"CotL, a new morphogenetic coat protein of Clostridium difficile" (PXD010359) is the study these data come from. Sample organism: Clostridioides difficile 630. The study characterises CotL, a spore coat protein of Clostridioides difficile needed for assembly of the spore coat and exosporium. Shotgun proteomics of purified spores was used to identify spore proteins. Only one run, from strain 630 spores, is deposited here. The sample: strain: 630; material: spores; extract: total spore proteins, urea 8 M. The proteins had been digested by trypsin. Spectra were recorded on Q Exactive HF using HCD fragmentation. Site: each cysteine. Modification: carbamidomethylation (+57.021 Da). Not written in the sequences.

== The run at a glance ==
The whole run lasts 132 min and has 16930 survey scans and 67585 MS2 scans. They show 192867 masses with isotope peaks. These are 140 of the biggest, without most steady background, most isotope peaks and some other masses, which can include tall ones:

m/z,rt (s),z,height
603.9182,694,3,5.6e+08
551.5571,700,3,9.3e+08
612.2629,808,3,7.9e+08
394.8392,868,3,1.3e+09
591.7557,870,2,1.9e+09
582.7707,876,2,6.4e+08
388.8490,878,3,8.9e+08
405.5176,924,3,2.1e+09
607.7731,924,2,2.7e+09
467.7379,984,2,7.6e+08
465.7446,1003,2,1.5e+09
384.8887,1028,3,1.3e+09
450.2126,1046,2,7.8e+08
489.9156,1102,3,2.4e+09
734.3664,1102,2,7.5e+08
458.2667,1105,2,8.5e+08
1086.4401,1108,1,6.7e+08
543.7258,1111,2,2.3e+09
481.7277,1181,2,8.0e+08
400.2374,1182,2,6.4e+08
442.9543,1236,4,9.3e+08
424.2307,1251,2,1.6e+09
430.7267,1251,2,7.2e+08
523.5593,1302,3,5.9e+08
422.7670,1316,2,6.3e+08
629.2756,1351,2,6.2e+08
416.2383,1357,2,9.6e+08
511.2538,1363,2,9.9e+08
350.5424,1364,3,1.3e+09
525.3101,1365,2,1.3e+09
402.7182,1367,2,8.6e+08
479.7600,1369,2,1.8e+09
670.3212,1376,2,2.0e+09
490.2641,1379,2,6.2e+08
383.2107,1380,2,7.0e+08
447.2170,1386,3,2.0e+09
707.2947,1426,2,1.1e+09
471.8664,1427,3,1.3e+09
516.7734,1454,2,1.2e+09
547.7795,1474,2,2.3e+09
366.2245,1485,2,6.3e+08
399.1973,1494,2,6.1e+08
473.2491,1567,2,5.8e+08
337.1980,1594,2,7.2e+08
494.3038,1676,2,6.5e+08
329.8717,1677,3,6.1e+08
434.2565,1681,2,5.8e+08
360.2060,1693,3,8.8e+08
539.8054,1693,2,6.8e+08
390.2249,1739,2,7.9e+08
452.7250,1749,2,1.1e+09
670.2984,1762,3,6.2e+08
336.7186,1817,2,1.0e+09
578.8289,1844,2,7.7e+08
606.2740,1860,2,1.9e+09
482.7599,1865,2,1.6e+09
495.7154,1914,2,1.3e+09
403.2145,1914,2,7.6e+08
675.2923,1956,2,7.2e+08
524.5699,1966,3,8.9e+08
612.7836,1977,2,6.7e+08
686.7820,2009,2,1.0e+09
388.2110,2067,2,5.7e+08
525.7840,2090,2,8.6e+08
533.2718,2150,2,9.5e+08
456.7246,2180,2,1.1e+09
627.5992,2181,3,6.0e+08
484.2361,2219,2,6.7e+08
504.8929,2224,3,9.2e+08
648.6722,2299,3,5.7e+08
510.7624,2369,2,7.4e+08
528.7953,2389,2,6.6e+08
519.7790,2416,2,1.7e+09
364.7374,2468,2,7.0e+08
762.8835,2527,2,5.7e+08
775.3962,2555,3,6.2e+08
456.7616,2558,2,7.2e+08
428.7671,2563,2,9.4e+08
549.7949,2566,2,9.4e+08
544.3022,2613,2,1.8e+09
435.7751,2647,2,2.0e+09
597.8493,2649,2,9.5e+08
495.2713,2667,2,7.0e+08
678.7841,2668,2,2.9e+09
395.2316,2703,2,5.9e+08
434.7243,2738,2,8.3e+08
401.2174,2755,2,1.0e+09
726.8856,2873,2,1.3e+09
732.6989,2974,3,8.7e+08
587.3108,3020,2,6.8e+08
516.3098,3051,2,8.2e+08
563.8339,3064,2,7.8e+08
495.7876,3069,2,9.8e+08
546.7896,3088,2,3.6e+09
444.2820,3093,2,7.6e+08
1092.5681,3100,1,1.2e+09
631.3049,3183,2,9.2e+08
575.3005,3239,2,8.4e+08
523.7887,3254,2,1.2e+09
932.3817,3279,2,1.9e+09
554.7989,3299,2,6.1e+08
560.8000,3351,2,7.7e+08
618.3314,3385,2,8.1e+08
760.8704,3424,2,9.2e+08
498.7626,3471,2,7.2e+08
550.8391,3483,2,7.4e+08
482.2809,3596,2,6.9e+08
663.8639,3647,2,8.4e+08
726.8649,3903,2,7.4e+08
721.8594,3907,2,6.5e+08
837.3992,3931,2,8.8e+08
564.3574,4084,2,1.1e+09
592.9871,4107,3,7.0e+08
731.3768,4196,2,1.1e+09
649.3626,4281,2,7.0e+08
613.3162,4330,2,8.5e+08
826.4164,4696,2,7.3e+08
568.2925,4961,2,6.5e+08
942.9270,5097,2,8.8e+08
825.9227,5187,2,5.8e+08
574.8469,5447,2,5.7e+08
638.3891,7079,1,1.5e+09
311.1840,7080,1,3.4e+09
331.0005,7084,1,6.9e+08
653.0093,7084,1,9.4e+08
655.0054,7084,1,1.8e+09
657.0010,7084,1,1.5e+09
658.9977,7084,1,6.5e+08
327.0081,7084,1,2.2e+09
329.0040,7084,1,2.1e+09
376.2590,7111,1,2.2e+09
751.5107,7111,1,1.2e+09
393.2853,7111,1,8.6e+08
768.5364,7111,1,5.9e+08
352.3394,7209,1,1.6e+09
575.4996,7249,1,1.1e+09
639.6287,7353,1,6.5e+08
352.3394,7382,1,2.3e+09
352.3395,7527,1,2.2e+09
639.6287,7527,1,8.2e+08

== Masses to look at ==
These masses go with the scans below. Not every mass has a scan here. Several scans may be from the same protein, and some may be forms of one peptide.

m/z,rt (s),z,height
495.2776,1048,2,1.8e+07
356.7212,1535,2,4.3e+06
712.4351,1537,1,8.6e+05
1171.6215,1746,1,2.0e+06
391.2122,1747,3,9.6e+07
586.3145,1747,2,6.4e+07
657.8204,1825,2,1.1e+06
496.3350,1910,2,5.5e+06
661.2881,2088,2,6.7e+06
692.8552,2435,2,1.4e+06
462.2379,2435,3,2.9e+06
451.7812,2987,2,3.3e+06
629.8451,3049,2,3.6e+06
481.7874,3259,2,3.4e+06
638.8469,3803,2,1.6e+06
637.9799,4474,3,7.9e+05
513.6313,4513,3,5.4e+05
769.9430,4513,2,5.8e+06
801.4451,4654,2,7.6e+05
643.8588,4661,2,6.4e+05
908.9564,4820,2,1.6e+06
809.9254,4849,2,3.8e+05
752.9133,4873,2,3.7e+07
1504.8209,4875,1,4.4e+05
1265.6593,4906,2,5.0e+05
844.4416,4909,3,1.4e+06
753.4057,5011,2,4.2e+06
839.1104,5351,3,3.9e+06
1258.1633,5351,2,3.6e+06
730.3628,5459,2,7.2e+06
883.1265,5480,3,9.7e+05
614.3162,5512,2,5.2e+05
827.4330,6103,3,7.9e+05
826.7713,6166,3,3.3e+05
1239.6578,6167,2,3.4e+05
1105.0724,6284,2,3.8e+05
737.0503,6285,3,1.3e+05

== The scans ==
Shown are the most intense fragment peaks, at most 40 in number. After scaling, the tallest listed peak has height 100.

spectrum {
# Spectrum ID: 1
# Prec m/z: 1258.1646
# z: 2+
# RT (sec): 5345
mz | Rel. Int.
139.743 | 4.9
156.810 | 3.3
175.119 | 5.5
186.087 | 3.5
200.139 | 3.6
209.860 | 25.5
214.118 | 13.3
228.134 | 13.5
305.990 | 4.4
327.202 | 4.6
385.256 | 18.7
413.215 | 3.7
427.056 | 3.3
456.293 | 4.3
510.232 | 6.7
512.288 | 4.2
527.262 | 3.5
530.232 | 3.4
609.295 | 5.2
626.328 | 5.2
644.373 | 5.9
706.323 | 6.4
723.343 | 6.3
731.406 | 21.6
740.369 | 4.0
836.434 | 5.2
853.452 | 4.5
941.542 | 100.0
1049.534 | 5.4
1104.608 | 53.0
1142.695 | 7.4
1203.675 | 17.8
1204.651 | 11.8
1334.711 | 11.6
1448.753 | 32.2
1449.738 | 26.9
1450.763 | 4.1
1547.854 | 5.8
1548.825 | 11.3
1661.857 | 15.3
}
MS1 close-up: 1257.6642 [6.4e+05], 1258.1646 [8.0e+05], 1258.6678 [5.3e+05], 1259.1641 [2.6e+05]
What each peak is: y1+ +R 175.119, y3+ +PI 385.256, y4+ +A 456.293, y6+ +ST 644.373, y7+ +S 731.406, y9+ +PI 941.542, y10+ +Y 1104.608, y11+ +V 1203.675, y12+ +M 1334.711, y13+ +N 1448.753, y15+ +NV 1661.857, b2+ +VN 214.118, b3+ +L 327.202, b5+ +NA 512.288, b6+ +N 626.328, b7+ +N 740.369, b8+ +L 853.452, b6-NH3+ 609.295, b7-NH3+ 723.343, b8-NH3+ 836.434, b10-NH3+ 1049.534, int NA 186.087, int NL-CO 200.139, int NL 228.134, int NLNA 413.215
Top candidate: VNLNANNLNVNMVYPISSTAPIR as its M+1 isotope (99%)

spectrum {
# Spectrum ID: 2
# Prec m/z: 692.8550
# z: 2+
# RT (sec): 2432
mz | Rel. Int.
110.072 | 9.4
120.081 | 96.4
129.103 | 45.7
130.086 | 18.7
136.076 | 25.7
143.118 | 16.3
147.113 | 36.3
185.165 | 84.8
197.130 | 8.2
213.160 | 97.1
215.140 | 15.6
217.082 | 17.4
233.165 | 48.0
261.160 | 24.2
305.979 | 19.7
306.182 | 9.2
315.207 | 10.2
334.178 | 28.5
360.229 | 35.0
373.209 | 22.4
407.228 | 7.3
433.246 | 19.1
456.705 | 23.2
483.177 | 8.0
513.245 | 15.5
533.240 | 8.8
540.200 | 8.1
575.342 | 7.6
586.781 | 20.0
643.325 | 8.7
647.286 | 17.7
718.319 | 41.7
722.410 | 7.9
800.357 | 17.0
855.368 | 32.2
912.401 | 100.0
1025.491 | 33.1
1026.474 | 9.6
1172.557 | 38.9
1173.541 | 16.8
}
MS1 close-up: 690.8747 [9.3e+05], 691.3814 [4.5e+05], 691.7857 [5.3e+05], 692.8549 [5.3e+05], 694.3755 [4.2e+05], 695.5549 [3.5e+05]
What each peak is: y1+ +K 147.113, y3+ +PE 373.209, y4+ +C 533.240, y5+ +N 647.286, y6+ +A 718.319, y7+ +H 855.368, y8+ +G 912.401, y8++ 456.705, y9+ +I 1025.491, y9++ 513.245, y10+ +F 1172.557, y10++ 586.781, y11++ +L 643.325, b2+ +VL 213.160, b3+ +F 360.229, y1-H2O+ 129.103, y1-NH3+ 130.086, a2+ 185.165, int LF-CO 233.165, int LF 261.160, int HANC 483.177, imm(H) 110.072, imm(F) 120.081
Top candidate: VLFIGHANCPEK (99%)

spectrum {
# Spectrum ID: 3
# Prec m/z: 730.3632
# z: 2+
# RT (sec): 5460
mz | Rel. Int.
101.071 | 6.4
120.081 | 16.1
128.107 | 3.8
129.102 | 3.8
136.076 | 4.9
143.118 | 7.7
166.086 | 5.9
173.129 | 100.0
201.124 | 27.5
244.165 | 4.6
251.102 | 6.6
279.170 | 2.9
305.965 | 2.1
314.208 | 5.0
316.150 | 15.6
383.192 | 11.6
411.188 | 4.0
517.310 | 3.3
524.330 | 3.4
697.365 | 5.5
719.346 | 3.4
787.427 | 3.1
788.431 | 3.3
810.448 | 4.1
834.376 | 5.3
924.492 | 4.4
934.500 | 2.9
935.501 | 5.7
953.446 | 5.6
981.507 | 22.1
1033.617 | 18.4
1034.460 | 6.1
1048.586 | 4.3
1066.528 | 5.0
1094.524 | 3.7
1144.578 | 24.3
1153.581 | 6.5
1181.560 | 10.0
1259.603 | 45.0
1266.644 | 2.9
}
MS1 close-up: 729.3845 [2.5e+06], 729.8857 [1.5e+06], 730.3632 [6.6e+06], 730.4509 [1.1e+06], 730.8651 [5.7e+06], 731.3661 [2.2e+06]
What each peak is: y1+ +F 166.086, y2+ +I 279.170, y5+ +RDF 697.365, y6+ +I 810.448, y7+ +N 924.492, y8+ +G 981.507, y9+ +Y 1144.578, y10+ +D 1259.603, b2+ +TV 201.124, b3+ +D 316.150, b10+ 1181.560, a2+ 173.129, imm(F) 120.081, imm(Y) 136.076
Top candidate: TVDYGNIRDFIF (99%)

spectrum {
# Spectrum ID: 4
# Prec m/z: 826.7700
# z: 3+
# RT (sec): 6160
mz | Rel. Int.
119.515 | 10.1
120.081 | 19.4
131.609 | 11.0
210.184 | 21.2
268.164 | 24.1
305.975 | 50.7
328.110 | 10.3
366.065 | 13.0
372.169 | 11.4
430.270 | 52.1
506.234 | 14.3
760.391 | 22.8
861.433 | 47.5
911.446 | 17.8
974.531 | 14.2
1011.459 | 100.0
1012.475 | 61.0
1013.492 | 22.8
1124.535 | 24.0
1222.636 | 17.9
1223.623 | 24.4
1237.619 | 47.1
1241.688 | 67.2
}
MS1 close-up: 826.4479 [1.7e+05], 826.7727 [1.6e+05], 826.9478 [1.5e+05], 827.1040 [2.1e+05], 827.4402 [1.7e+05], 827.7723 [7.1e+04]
What each peak is: y7+ 760.391, y8+ +T 861.433, y9+ +I 974.531, y12+ +PVA 1241.688, b8+ 1011.459, b8++ 506.234, b9+ +I 1124.535, b10+ +L 1237.619, int PVA 268.164, imm(F) 120.081
Top candidate: NRYDTFVDILPVAITSIVNGDR (90%)

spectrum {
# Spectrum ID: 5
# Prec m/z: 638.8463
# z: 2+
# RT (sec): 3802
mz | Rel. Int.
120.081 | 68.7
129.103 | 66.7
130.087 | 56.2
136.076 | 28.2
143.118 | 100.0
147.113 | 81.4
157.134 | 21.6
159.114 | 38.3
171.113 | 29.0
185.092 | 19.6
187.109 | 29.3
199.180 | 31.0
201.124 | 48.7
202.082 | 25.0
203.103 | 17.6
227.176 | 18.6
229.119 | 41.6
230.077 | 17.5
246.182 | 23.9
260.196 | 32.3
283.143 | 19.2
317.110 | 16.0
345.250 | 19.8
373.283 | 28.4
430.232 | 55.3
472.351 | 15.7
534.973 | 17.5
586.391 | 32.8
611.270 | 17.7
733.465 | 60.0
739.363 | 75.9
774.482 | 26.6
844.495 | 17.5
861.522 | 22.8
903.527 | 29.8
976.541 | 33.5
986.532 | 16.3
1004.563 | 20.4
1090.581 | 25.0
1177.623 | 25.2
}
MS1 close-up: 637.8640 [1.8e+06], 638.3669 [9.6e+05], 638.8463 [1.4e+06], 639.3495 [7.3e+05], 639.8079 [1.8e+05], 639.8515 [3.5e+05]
What each peak is: y1+ +K 147.113, y2+ +I 260.196, y3+ +L 373.283, y4+ +V 472.351, y5+ +N 586.391, y6+ +F 733.465, y7+ +Q 861.522, y8+ +D 976.541, y9+ +N 1090.581, y10+ +S 1177.623, b2+ +VS 187.109, y1-H2O+ 129.103, y1-NH3+ 130.087, y7-NH3+ 844.495, b3-H2O+ 283.143, a2+ 159.114, int LI-CO 199.180, int SN 202.082, int LI 227.176, int ND 230.077, int SND 317.110, imm(F) 120.081
Top candidate: VSNDQFNVLIK (99%)

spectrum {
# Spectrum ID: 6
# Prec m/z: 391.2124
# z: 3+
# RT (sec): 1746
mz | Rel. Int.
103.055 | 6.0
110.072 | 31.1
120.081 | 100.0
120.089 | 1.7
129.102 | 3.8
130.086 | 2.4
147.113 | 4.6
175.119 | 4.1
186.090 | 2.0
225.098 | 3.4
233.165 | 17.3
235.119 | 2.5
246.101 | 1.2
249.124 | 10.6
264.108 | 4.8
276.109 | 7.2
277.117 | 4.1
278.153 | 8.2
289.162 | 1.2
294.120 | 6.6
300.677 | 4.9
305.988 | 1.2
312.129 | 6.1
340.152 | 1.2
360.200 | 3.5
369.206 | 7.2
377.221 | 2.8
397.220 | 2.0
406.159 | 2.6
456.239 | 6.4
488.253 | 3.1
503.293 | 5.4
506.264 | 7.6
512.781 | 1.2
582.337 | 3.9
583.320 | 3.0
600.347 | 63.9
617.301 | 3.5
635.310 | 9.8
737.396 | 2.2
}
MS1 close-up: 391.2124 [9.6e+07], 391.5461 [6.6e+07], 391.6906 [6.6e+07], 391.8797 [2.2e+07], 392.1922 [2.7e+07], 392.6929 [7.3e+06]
What each peak is: y1+ +R 175.119, y2+ +N 289.162, y4+ +TL 503.293, y5+ +P 600.347, y5++ 300.677, y6++ +H 369.206, y8++ +SS 456.239, y9++ +I 512.781, y5-H2O+ 582.337, y5-NH3+ 583.320, y6-H2O++ 360.200, a2+ 233.165, int SH 225.098, int HP 235.119, int SSH-H2O 294.120, int SSH 312.129, imm(H) 110.072, imm(F) 120.081
Top candidate: FISSHPTLNR (99%)

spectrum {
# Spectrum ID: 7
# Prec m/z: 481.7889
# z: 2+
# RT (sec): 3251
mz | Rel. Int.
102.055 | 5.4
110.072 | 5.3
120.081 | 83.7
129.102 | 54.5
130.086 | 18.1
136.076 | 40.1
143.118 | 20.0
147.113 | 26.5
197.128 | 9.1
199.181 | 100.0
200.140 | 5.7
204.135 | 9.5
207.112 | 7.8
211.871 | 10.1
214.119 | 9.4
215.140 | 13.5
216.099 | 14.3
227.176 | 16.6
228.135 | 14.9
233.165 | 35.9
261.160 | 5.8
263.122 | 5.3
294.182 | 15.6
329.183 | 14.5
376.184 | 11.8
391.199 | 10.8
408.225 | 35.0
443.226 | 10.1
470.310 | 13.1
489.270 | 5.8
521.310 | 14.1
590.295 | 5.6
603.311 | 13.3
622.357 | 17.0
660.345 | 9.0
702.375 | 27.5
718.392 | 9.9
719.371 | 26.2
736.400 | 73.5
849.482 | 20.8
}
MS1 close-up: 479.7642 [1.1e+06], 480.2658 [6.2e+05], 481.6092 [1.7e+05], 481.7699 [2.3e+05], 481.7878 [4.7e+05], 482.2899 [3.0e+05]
What each peak is: y1+ +K 147.113, y2+ +F 294.182, y3+ +N 408.225, y4+ +L 521.310, y4++ 261.160, y5+ +T 622.357, y6+ +N 736.400, y7+ +I 849.482, b2+ +II 227.176, y1-H2O+ 129.102, y1-NH3+ 130.086, y3-NH3+ 391.199, y6-H2O+ 718.392, y6-NH3+ 719.371, a2+ 199.181, int TL-H2O 197.128, int IN-CO 200.140, int TL 215.140, int NT 216.099, int IN 228.135, int INT 329.183, int NTLN 443.226, imm(F) 120.081
Top candidate: IINTLNFK (95%)

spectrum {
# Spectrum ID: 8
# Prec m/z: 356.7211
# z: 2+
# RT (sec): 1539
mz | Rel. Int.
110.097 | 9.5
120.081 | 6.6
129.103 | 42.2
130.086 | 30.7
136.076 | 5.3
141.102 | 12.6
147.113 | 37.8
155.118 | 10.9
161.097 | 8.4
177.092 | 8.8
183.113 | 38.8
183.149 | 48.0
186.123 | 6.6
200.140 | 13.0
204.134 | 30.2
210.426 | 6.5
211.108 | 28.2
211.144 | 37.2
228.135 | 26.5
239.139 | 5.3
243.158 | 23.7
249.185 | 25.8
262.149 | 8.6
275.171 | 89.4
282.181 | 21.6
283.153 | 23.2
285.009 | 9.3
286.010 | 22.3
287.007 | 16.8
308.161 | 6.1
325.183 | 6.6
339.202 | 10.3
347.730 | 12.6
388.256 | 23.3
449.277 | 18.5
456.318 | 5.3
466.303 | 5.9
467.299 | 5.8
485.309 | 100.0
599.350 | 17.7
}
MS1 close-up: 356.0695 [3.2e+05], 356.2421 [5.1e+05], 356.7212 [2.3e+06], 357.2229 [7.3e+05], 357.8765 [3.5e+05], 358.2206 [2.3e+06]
What each peak is: y1+ +K 147.113, y2+ +G 204.134, y3+ +A 275.171, y4+ +I 388.256, y5+ +P 485.309, y5++ 243.158, y6+ +N 599.350, b2+ +IN 228.135, b3+ +P 325.183, y1-H2O+ 129.103, y1-NH3+ 130.086, y2-H2O+ 186.123, b2-NH3+ 211.108, b3-NH3+ 308.161, a2+ 200.140, int PI-CO 183.149, int PI 211.144, int PIA 282.181, int PIAG 339.202
Top candidate: INPIAGK (99%)

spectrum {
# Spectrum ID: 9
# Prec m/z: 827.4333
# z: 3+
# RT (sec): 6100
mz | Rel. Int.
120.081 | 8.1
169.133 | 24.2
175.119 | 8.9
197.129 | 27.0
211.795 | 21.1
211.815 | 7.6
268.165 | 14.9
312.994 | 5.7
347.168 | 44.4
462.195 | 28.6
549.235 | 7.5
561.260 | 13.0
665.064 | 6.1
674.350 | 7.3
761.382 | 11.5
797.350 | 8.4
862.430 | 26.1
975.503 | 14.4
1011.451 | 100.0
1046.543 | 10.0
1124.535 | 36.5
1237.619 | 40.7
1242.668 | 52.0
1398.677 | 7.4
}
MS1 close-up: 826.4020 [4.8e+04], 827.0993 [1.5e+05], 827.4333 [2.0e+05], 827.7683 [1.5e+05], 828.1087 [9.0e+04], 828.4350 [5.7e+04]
What each peak is: y1+ +R 175.119, y3+ +GD 347.168, y4+ +N[+0.9840] 462.195, y5+ +V 561.260, y6+ +I 674.350, y7+ +S 761.382, y8+ +T 862.430, y9+ +I 975.503, y10+ +A 1046.543, y12+ +PV 1242.668, b4+ 549.235, b6+ +TF 797.350, b8+ +VD 1011.451, b9+ +I 1124.535, b10+ +L 1237.619, int PV-CO 169.133, int PV 197.129, int PVA 268.165, imm(F) 120.081
Top candidate: NRYDTFVDILPVAITSIVN[+0.9840]GDR as its M+1 isotope (90%)

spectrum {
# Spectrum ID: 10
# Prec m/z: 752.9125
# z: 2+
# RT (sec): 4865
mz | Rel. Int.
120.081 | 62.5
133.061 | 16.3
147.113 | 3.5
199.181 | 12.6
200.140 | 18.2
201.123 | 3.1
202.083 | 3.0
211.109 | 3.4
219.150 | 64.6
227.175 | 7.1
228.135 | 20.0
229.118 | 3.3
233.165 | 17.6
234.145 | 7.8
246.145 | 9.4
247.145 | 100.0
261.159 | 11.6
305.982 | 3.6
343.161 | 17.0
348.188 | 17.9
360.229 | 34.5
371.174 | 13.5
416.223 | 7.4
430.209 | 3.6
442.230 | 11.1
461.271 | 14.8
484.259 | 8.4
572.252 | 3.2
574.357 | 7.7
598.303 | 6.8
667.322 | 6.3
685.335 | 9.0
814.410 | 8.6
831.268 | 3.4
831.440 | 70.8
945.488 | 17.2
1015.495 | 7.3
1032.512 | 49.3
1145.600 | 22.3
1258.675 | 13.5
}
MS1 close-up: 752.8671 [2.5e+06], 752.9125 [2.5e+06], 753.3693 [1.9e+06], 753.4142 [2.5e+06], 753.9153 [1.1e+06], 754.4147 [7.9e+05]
What each peak is: y1+ +K 147.113, y2+ +S 234.145, y3+ +N 348.188, y4+ +L 461.271, y5+ +L 574.357, y7+ +PC 831.440, y7++ 416.223, y8+ +N 945.488, y9+ +S 1032.512, y10+ +I 1145.600, y11+ +L 1258.675, b2+ +VF 247.145, b3+ +L 360.229, y7-NH3+ 814.410, y9-NH3+ 1015.495, a2+ 219.150, int LI-CO 199.181, int LN-CO 200.140, int IS 201.123, int SN 202.083, int LI 227.175, int LN 228.135, int FL-CO 233.165, int FL 261.159, int PCL 371.174, int PCLL 484.259, int PCLLN 598.303, int PCLLNS 685.335, imm(F) 120.081
Top candidate: VFLISNPCLLNSK (99%)

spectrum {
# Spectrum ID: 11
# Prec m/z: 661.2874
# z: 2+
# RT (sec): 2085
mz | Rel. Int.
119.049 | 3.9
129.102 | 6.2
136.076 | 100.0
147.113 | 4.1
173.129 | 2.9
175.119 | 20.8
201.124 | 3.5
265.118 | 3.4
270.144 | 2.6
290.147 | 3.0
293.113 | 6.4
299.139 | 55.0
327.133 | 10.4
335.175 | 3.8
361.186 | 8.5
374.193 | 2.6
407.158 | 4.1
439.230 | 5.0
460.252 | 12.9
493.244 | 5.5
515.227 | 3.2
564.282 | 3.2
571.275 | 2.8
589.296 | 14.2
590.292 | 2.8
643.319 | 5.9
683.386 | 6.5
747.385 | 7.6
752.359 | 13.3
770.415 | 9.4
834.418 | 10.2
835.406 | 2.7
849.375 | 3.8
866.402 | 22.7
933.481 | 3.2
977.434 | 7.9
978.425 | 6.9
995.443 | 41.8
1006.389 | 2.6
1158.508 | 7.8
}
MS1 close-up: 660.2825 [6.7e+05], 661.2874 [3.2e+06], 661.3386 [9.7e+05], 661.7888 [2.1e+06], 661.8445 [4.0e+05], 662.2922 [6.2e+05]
What each peak is: -
Top candidate: no peptide assigned

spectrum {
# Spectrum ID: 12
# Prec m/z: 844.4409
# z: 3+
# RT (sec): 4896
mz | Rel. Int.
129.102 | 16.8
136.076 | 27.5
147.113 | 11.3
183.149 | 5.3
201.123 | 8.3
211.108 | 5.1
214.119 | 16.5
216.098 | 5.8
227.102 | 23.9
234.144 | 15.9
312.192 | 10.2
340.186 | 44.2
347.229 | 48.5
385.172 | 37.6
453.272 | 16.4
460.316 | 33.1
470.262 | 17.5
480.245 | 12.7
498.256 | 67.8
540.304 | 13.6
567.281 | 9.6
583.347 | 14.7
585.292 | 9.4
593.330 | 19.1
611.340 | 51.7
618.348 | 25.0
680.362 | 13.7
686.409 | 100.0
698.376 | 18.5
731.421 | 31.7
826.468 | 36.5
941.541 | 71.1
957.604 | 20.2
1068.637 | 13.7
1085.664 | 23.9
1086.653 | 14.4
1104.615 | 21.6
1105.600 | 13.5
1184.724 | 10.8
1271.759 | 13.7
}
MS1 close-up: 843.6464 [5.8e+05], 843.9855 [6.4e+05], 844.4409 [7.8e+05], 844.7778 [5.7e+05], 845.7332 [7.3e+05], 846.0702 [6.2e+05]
What each peak is: y9+ 941.541, y10+ +Y 1104.615, b2+ +VN 214.119, y5-NH3+ 540.304, y8-H2O+ 826.468, y11-H2O++ 593.330, imm(Y) 136.076
Top candidate: VNLNANNLNVNM[+15.9949]VYPISSTAPIR as its M+1 isotope (45%); else something else (55%)

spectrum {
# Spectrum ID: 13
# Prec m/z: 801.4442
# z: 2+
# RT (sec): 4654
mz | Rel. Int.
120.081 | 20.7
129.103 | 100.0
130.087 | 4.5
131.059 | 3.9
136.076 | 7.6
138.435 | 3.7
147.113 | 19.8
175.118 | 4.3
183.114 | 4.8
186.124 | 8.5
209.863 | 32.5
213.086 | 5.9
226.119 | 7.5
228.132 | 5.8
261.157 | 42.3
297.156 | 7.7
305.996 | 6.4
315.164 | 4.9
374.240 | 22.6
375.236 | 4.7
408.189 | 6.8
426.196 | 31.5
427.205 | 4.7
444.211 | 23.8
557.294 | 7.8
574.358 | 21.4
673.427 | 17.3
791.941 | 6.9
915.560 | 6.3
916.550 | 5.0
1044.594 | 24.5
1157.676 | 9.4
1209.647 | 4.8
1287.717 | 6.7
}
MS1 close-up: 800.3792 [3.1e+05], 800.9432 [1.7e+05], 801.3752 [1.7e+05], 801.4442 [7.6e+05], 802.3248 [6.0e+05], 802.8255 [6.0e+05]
What each peak is: y1+ +K 147.113, y2+ +N 261.157, y3+ +I 374.240, y5+ +SI 574.358, y6+ +V 673.427, y8+ +EI 915.560, y9+ +E 1044.594, y10+ +I 1157.676, b3+ +EGK 315.164, b4+ +E 444.211, b5+ +I 557.294, b7++ +EE 408.189, y1-H2O+ 129.103, y1-NH3+ 130.087, b3-H2O+ 297.156, b4-H2O+ 426.196, b11-H2O+ 1209.647, parent-H2O++ 791.941, int GK 186.124
Top candidate: EGKEIEEIVSIINK as its M+1 isotope (99%)

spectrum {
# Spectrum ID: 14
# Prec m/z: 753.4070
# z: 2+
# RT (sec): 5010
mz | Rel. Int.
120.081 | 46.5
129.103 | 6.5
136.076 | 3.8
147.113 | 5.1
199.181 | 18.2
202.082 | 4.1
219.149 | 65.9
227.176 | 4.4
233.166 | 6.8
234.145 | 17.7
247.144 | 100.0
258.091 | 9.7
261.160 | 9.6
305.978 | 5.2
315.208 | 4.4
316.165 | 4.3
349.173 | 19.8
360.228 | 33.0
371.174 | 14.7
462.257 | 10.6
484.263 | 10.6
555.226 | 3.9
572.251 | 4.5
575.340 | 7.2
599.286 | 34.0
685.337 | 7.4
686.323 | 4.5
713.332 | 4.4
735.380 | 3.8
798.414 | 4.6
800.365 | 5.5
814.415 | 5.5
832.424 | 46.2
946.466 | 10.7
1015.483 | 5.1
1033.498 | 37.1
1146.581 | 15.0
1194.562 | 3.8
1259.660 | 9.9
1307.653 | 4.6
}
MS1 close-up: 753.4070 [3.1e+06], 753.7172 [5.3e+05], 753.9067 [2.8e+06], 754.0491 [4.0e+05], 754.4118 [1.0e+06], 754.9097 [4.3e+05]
Relative to scan 10, the neutral mass is about 0.99 Da heavier. The peaks in common include scan 10's b2+, b3+, y1+ and y2+. Moved by the same mass: scan 10's y3+ to 349.173, y4+ to 462.257, y5+ to 575.340, y7+ to 832.424, y8+ to 946.466.
What each peak is: y1+ +K 147.113, y2+ +S 234.145, y3+ +N[+0.9840] 349.173, y4+ +L 462.257, y5+ +L 575.340, y7+ +PC 832.424, y8+ +N 946.466, y9+ +S 1033.498, y10+ +I 1146.581, y11+ +L 1259.660, b2+ +VF 247.144, b3+ +L 360.228, y1-H2O+ 129.103, y7-H2O+ 814.415, y9-H2O+ 1015.483, a2+ 219.149, int LI-CO 199.181, int SN 202.082, int LI 227.176, int FL-CO 233.166, int PC 258.091, int FL 261.160, int PCL 371.174, int PCLLN[+0.9840] 599.286, imm(F) 120.081
Top candidate: VFLISNPCLLN[+0.9840]SK (99%)

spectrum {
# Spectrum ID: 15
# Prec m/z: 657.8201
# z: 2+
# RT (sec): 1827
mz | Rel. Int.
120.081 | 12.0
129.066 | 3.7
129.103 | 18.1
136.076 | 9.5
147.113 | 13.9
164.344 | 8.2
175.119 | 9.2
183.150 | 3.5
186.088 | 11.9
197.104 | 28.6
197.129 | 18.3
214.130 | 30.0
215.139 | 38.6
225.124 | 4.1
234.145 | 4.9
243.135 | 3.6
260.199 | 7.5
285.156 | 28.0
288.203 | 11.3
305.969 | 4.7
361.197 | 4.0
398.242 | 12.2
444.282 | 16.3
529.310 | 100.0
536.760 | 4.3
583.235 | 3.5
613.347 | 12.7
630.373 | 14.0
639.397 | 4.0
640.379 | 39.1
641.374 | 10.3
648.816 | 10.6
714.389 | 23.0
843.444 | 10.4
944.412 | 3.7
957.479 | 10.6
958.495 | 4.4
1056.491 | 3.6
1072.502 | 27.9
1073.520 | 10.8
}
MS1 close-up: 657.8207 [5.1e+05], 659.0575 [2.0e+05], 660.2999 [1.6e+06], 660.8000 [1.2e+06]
What each peak is: y1+ +K 147.113, y4+ +FYR 613.347, y5+ +T 714.389, y6+ +E 843.444, y7+ +N 957.479, y8+ +D 1072.502, y8++ 536.760, b2+ +EI 243.135, y1-H2O+ 129.103, b2-H2O+ 225.124, b5-H2O+ 583.235, a2+ 215.139, parent-H2O++ 648.816, imm(F) 120.081, imm(Y) 136.076
Top candidate: EIDNETFYRK (99%)

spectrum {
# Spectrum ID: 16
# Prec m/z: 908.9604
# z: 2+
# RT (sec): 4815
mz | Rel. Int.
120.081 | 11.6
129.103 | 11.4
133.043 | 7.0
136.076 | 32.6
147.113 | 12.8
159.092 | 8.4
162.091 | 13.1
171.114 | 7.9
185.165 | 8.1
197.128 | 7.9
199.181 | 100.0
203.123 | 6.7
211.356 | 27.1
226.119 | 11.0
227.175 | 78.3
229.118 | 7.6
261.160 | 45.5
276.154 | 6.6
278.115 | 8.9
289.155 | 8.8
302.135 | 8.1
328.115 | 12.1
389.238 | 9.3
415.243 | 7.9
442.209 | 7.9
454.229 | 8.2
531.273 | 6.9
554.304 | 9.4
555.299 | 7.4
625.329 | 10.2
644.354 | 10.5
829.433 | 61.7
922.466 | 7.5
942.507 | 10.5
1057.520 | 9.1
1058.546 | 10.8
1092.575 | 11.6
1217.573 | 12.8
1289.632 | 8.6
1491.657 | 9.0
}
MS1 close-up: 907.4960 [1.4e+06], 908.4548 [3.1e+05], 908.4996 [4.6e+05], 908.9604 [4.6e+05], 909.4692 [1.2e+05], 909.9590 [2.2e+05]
What each peak is: y1+ +K 147.113, y2+ +E 276.154, y3+ +I 389.238, y7+ 829.433, y8+ +L 942.507, y10+ +CD 1217.573, b2+ +LI 227.175, y1-H2O+ 129.103, a2+ 199.181, int DL 229.118, int VDS 302.135, int PDD 328.115, imm(C(cam)) 133.043
Top candidate: LIVDSACDLPDDIIEK as its M+1 isotope (90%)

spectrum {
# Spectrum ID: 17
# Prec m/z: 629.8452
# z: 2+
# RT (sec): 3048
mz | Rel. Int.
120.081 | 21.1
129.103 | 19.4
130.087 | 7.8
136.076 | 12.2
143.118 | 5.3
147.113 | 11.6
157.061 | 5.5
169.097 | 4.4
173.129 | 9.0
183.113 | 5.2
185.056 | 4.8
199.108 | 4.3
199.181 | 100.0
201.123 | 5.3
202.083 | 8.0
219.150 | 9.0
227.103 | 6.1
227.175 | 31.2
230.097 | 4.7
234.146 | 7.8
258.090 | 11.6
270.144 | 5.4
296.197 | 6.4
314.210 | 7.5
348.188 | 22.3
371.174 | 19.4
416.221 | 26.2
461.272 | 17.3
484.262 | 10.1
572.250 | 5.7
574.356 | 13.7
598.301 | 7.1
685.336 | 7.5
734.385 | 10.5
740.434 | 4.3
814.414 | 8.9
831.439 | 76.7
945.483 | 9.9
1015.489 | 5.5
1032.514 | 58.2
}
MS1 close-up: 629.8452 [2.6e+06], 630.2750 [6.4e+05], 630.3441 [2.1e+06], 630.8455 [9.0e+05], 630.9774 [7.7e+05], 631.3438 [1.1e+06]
Relative to scan 10, the neutral mass is about 246.13 Da lighter. The peaks in common include that scan's y2+, y3+, y4+, y5+, y7+, y7++, y8+ and y9+.
What each peak is: y1+ +K 147.113, y2+ +S 234.146, y3+ +N 348.188, y4+ +L 461.272, y5+ +L 574.356, y6+ +C 734.385, y7+ +P 831.439, y7++ 416.221, y8+ +N 945.483, y9+ +S 1032.514, b2+ +LI 227.175, b3+ +S 314.210, b6+ +NPC 685.336, y1-H2O+ 129.103, y1-NH3+ 130.087, y7-NH3+ 814.414, y9-NH3+ 1015.489, b3-H2O+ 296.197, a2+ 199.181, int IS-CO 173.129, int IS-H2O 183.113, int IS 201.123, int SN 202.083, int PC-CO 230.097, int PC 258.090, int PCL 371.174, int PCLL 484.262, int PCLLN 598.301
Top candidate: LISNPCLLNSK (99%)

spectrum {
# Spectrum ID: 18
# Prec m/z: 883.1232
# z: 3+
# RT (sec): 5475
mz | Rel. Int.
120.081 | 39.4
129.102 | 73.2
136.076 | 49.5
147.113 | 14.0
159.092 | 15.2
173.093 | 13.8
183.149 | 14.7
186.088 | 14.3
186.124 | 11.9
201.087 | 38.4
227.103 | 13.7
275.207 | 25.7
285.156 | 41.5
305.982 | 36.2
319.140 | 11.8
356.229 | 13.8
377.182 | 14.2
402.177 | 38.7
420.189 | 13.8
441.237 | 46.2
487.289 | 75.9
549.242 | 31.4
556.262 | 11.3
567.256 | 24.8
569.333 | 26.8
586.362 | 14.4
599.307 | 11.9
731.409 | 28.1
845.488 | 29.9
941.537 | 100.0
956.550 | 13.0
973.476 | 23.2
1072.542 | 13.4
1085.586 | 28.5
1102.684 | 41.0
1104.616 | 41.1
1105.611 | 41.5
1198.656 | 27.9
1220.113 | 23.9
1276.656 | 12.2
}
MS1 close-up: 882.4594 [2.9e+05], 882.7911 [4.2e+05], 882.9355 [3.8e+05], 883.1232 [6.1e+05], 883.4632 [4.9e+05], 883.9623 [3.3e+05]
What each peak is: y7+ 731.409, y9+ +PI 941.537, y10+ +Y 1104.616, imm(Y) 136.076, y10+ isotope 1105.611
Top candidate: MVNLNANNLNVNMVYPISSTAPIR as its M+2 isotope (50%); else something else (50%)

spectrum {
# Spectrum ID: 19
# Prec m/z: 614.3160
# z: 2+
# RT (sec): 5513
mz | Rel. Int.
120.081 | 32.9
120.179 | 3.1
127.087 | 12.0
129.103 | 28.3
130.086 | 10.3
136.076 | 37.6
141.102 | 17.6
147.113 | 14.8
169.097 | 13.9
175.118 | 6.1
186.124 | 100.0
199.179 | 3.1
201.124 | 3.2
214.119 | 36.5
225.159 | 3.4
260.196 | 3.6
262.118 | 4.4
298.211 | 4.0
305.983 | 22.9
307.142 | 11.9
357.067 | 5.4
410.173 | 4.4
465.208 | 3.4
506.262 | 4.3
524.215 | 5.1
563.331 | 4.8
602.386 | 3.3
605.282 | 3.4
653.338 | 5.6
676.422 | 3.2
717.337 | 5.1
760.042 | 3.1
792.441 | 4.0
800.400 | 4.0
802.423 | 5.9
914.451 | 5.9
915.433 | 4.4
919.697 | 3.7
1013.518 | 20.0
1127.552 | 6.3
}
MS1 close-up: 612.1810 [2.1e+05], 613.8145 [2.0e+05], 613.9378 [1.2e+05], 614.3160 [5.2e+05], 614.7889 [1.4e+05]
What each peak is: y1+ +K 147.113, y2+ +I 260.196, y4+ +DM 506.262, y5+ +F 653.338, y6+ +F 800.400, y7+ +N 914.451, y8+ +V 1013.518, b2+ +NV 214.119, y1-H2O+ 129.103, y1-NH3+ 130.086, a2+ 186.124, int NF 262.118, int FFD 410.173, int NFFD 524.215, imm(F) 120.081
Top candidate: NVVNFFDMIK as its M+1 isotope (99%)

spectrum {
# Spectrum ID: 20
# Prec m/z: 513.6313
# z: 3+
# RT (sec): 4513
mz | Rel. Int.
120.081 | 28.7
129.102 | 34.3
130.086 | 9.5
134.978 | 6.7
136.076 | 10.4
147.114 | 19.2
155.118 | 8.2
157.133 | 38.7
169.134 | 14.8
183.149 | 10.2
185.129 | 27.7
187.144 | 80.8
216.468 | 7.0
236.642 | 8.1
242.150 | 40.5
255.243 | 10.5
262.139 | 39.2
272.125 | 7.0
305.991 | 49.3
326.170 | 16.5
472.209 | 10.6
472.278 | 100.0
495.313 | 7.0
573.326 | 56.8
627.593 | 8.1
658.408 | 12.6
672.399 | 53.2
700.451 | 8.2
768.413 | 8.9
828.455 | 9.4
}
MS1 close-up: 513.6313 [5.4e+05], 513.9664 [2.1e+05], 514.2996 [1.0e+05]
What each peak is: y1+ +K 147.114, y2+ +D 262.139, y4+ +PI 472.278, y4++ 236.642, y5+ +T 573.326, y6+ +V 672.399, b2+ +AI 185.129, y1-H2O+ 129.102, y1-NH3+ 130.086, a2+ 157.133, int IQ 242.150, int DGV 272.125, int PID 326.170
Top candidate: AIIQVADGVVTPIDK (99%)

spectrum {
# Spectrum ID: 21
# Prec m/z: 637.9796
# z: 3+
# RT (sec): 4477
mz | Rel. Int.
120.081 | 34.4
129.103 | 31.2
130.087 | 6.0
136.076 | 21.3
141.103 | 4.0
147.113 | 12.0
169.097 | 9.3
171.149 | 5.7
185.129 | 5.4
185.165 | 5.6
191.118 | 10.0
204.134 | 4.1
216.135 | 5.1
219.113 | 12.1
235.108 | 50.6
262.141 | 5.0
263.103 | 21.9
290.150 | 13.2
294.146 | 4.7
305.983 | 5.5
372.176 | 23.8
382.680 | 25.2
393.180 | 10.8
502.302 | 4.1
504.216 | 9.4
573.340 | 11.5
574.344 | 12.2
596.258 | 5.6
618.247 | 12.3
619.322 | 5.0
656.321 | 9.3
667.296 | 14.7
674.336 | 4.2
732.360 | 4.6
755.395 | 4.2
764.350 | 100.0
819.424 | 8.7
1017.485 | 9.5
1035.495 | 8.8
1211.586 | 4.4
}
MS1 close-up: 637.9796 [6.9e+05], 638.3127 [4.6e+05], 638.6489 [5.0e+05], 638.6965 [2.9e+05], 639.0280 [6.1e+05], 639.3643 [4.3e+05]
What each peak is: -
Top candidate: unknown

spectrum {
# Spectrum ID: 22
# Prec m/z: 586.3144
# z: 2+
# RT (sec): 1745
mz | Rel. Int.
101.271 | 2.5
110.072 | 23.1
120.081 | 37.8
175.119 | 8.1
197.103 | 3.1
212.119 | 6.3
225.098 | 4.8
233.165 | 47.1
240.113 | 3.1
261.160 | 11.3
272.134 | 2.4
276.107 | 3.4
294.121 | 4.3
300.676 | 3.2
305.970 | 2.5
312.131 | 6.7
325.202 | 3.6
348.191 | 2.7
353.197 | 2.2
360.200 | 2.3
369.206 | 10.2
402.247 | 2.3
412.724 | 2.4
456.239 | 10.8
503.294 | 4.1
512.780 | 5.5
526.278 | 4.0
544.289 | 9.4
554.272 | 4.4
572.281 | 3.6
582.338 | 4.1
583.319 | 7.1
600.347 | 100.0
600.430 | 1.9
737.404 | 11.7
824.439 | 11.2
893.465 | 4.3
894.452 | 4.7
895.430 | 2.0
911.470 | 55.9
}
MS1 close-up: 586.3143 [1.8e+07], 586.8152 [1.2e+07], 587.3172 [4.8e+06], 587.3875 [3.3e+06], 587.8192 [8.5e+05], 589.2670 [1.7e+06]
Same neutral mass as scan 6, at another charge and at about the same time. The peaks in common include scan 6's y1+, y4+, y5+, y5++, y6++, y8++ and y9++.
What each peak is: y1+ +R 175.119, y3+ +LN 402.247, y4+ +T 503.294, y5+ +P 600.347, y5++ 300.676, y6+ +H 737.404, y6++ 369.206, y7+ +S 824.439, y7++ 412.724, y8+ +S 911.470, y8++ 456.239, y9++ +I 512.780, b2+ +FI 261.160, b3+ +S 348.191, b5+ +SH 572.281, y2-NH3+ 272.134, y5-H2O+ 582.338, y5-NH3+ 583.319, y6-H2O++ 360.200, y8-H2O+ 893.465, b5-H2O+ 554.272, a2+ 233.165, a5+ 544.289, int SH-CO 197.103, int SH 225.098, int SSH-H2O 294.121, int SSH 312.131, imm(H) 110.072, imm(F) 120.081
Top candidate: FISSHPTLNR (99%)

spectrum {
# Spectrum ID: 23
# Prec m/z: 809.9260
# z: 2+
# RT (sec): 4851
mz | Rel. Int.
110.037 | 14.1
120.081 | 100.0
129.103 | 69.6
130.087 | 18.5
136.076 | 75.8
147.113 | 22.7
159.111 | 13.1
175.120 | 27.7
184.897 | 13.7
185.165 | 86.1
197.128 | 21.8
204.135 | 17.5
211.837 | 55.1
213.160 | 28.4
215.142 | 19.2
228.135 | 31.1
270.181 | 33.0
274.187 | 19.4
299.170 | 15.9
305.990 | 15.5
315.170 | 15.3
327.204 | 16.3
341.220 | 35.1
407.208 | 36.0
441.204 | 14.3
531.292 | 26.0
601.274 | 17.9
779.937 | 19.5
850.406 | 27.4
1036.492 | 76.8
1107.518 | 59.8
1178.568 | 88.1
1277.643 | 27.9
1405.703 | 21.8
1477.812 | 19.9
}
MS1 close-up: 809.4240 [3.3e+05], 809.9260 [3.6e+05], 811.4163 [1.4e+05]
What each peak is: y1+ +R 175.120, y3+ +TM 407.208, y7+ 850.406, y8+ +W 1036.492, y9+ +A 1107.518, y10+ +A 1178.568, y11+ +V 1277.643, y13+ +GA 1405.703, b2+ +IV 213.160, b3+ +G 270.181, b4+ +A 341.220, a2+ 185.165, int TI-H2O 197.128, int TI 215.142, int VGA 228.135, int GAVA 299.170, int VGAV 327.204
Top candidate: IVGAVAAWNTIDTMR as its M+1 isotope (99%)

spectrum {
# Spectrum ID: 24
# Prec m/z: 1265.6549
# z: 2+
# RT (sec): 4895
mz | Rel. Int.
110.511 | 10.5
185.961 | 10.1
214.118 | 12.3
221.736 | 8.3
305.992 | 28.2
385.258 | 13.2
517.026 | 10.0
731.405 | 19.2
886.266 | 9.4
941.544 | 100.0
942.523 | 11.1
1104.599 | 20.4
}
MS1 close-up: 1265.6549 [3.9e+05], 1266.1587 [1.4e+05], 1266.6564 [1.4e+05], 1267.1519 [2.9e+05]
What each peak is: y3+ +PIR 385.258, y7+ 731.405, y9+ +PI 941.544, y10+ +Y 1104.599, b2+ +VN 214.118
Top candidate: VNLNANNLNVNM[+15.9949]VYPISSTAPIR (60%); else something else (40%)

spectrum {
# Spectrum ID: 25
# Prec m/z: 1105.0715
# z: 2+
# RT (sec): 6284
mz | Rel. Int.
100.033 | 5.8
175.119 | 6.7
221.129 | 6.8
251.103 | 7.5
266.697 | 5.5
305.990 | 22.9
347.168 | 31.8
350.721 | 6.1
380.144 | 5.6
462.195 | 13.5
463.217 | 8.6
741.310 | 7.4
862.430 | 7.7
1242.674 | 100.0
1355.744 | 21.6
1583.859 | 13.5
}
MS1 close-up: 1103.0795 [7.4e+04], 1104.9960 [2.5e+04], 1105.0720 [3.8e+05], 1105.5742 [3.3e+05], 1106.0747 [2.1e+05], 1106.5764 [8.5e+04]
What each peak is: y1+ +R 175.119, y3+ +GD 347.168, y4+ +N[+0.9840] 462.195, y8+ 862.430, y12+ 1242.674, y13+ +L 1355.744, y15+ +DI 1583.859, b3+ +YDT 380.144, b6+ +FVD 741.310, a2+ 251.103, int DTFV 463.217
Top candidate: YDTFVDILPVAITSIVN[+0.9840]GDR (90%)

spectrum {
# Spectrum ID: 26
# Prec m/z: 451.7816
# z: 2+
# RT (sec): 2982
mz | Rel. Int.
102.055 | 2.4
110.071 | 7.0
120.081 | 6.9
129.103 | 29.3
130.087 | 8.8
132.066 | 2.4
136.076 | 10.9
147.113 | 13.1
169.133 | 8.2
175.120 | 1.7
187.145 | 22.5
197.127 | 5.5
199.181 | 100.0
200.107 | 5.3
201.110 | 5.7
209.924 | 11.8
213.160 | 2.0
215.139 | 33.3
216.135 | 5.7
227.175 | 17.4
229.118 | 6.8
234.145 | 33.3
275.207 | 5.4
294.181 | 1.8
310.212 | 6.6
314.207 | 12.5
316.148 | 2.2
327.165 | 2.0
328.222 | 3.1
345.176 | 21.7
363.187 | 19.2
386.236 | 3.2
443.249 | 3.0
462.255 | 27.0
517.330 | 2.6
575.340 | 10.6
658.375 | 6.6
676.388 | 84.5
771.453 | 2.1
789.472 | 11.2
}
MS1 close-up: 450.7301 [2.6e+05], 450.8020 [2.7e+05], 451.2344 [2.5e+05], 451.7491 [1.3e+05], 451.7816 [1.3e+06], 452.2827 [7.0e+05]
What each peak is: y1+ +K 147.113, y2+ +S 234.145, y3+ +E 363.187, y4+ +V 462.255, y5+ +L 575.340, y6+ +T 676.388, y7+ +I 789.472, b2+ +LI 227.175, b3+ +T 328.222, y1-H2O+ 129.103, y1-NH3+ 130.087, y2-H2O+ 216.135, y3-H2O+ 345.176, y6-H2O+ 658.375, y7-H2O++ 386.236, b3-H2O+ 310.212, a2+ 199.181, int IT-CO 187.145, int IT-H2O 197.127, int LV 213.160, int IT 215.139, int VE 229.118, int TLV 314.207, int VES 316.148, int TLVE 443.249, imm(E) 102.055
Top candidate: LITLVESK (99%)

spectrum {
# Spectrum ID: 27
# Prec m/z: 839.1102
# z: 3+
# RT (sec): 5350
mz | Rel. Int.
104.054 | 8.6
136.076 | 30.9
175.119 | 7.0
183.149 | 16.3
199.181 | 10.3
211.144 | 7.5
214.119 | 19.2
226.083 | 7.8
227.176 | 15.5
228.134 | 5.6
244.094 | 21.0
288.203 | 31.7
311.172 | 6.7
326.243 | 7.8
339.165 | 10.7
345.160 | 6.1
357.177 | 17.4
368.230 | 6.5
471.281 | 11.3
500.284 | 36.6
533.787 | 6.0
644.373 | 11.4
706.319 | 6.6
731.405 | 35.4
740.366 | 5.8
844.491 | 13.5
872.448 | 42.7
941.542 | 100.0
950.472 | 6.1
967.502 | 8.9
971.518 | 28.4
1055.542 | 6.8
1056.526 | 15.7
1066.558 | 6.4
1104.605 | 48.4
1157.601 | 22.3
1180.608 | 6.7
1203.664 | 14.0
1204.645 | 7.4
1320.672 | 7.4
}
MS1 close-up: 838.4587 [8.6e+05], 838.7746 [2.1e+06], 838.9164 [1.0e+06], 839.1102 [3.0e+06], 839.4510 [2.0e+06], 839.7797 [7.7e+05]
What each peak is: y1+ +R 175.119, y2+ +I 288.203, y6+ 644.373, y7+ +S 731.405, y8+ +I 844.491, y9+ +P 941.542, y10+ +Y 1104.605, y11+ +V 1203.664, b2+ +VN 214.119, b7+ 740.366, b9+ +LN 967.502, b10+ +V 1066.558, b11+ +N 1180.608, y3-NH3+ 368.230, b9-NH3+ 950.472, int PI-CO 183.149, int PI 211.144, int NL 228.134, int VNM 345.160, int STAP 357.177, imm(M) 104.054, imm(Y) 136.076
Top candidate: VNLNANNLNVNMVYPISSTAPIR as its M+1 isotope (99%)

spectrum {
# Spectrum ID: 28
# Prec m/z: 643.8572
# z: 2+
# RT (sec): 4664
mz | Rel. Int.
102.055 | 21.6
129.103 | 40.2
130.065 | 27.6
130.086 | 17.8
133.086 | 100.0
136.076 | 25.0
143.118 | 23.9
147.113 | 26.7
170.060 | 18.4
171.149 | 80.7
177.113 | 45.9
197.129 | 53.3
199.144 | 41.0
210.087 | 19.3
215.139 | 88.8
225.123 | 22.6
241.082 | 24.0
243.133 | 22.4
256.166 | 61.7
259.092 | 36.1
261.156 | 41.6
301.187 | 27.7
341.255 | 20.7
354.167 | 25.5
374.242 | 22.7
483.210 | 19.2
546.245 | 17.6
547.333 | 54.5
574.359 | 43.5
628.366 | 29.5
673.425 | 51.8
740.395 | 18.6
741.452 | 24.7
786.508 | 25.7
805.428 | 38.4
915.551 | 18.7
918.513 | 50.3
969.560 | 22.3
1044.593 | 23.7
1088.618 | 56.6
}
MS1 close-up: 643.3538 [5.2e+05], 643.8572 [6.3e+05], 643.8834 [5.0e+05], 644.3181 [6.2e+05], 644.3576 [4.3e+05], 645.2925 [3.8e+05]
What each peak is: y1+ +K 147.113, y2+ +N 261.156, y3+ +I 374.242, y5+ +SI 574.359, y6+ +V 673.425, y7+ +I 786.508, y8+ +E 915.551, y9+ +E 1044.593, b2+ +EI 243.133, y1-H2O+ 129.103, y1-NH3+ 130.086, b2-H2O+ 225.123, b3-H2O+ 354.167, b4-H2O+ 483.210, a1+ 102.055, a2+ 215.139
Top candidate: EIEEIVSIINK (90%)

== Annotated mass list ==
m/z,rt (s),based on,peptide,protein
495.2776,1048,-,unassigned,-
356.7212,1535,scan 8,INPIAGK,DegV family protein (Q182U8)
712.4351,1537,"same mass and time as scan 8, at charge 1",INPIAGK,DegV family protein (Q182U8)
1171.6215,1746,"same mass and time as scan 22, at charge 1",FISSHPTLNR,Staygreen protein domain-containing protein (Q181L4)
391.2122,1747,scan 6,FISSHPTLNR,Staygreen protein domain-containing protein (Q181L4)
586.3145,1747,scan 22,FISSHPTLNR,Staygreen protein domain-containing protein (Q181L4)
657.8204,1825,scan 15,EIDNETFYRK,DegV family protein (Q182U8)
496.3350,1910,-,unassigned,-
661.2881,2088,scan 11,unassigned,-
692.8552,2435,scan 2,VLFIGHANCPEK,DegV family protein (Q182U8)
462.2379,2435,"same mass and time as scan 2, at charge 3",VLFIGHANCPEK,DegV family protein (Q182U8)
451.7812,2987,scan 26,LITLVESK,DegV family protein (Q182U8)
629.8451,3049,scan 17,LISNPCLLNSK,Staygreen protein domain-containing protein (Q181L4)
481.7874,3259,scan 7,IINTLNFK,DegV family protein (Q182U8)
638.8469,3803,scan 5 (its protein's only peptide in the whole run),VSNDQFNVLIK,Signaling protein (Q183V9) (rests on one peptide)
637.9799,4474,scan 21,unassigned,-
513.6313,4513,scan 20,AIIQVADGVVTPIDK,DegV family protein (Q182U8)
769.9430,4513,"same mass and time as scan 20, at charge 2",AIIQVADGVVTPIDK,DegV family protein (Q182U8)
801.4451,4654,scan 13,EGKEIEEIVSIINK as its M+1 isotope,DegV family protein (Q182U8)
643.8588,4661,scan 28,EIEEIVSIINK,DegV family protein (Q182U8)
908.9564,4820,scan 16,LIVDSACDLPDDIIEK as its M+1 isotope,DegV family protein (Q182U8)
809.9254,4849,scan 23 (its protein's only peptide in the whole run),IVGAVAAWNTIDTMR as its M+1 isotope,Signaling protein (Q183V9) (rests on one peptide)
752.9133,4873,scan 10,VFLISNPCLLNSK,Staygreen protein domain-containing protein (Q181L4)
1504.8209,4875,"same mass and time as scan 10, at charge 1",VFLISNPCLLNSK,Staygreen protein domain-containing protein (Q181L4)
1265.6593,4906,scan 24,VNLNANNLNVNM[+15.9949]VYPISSTAPIR (uncertain),"Staygreen protein domain-containing protein (Q181L4), if the peptide is right"
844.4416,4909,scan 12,VNLNANNLNVNM[+15.9949]VYPISSTAPIR as its M+1 isotope (only a guess),"Staygreen protein domain-containing protein (Q181L4), if the peptide is right"
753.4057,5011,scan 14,VFLISNPCLLN[+0.9840]SK,Staygreen protein domain-containing protein (Q181L4)
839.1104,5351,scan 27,VNLNANNLNVNMVYPISSTAPIR as its M+1 isotope,Staygreen protein domain-containing protein (Q181L4)
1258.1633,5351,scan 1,VNLNANNLNVNMVYPISSTAPIR as its M+1 isotope,Staygreen protein domain-containing protein (Q181L4)
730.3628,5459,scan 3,TVDYGNIRDFIF,Staygreen protein domain-containing protein (Q181L4)
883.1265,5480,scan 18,MVNLNANNLNVNMVYPISSTAPIR as its M+2 isotope (uncertain),"Staygreen protein domain-containing protein (Q181L4), if the peptide is right"
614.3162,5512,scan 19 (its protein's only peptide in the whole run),NVVNFFDMIK as its M+1 isotope,Signaling protein (Q183V9) (rests on one peptide)
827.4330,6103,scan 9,NRYDTFVDILPVAITSIVN[+0.9840]GDR as its M+1 isotope,Staygreen protein domain-containing protein (Q181L4)
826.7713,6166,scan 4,NRYDTFVDILPVAITSIVNGDR,Staygreen protein domain-containing protein (Q181L4)
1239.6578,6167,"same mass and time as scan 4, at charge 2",NRYDTFVDILPVAITSIVNGDR,Staygreen protein domain-containing protein (Q181L4)
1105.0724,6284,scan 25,YDTFVDILPVAITSIVN[+0.9840]GDR,Staygreen protein domain-containing protein (Q181L4)
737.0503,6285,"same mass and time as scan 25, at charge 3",YDTFVDILPVAITSIVN[+0.9840]GDR,Staygreen protein domain-containing protein (Q181L4)

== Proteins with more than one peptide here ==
- Scans 1, 3, 4, 6, 9, 10, 14, 17, 22, 25 and 27: 7 peptides of Staygreen protein domain-containing protein (CD630_36130, Q181L4). These scans cover residues 2-24, 90-124 and 129-150 of its 150 residues. Scans 12, 18 and 24 may belong here too.
- Scans 2, 7, 8, 13, 15, 16, 20, 26 and 28: 9 peptides of DegV family protein (CD630_26140, Q182U8). These scans cover residues 6-21, 43-52, 138-151, 174-203, 214-221 and 229-240 of its 280 residues.
- Scans 5, 19 and 23: 3 peptides of Signaling protein (CD630_28730, Q183V9). These scans cover residues 160-174, 209-218 and 397-407 of its 759 residues.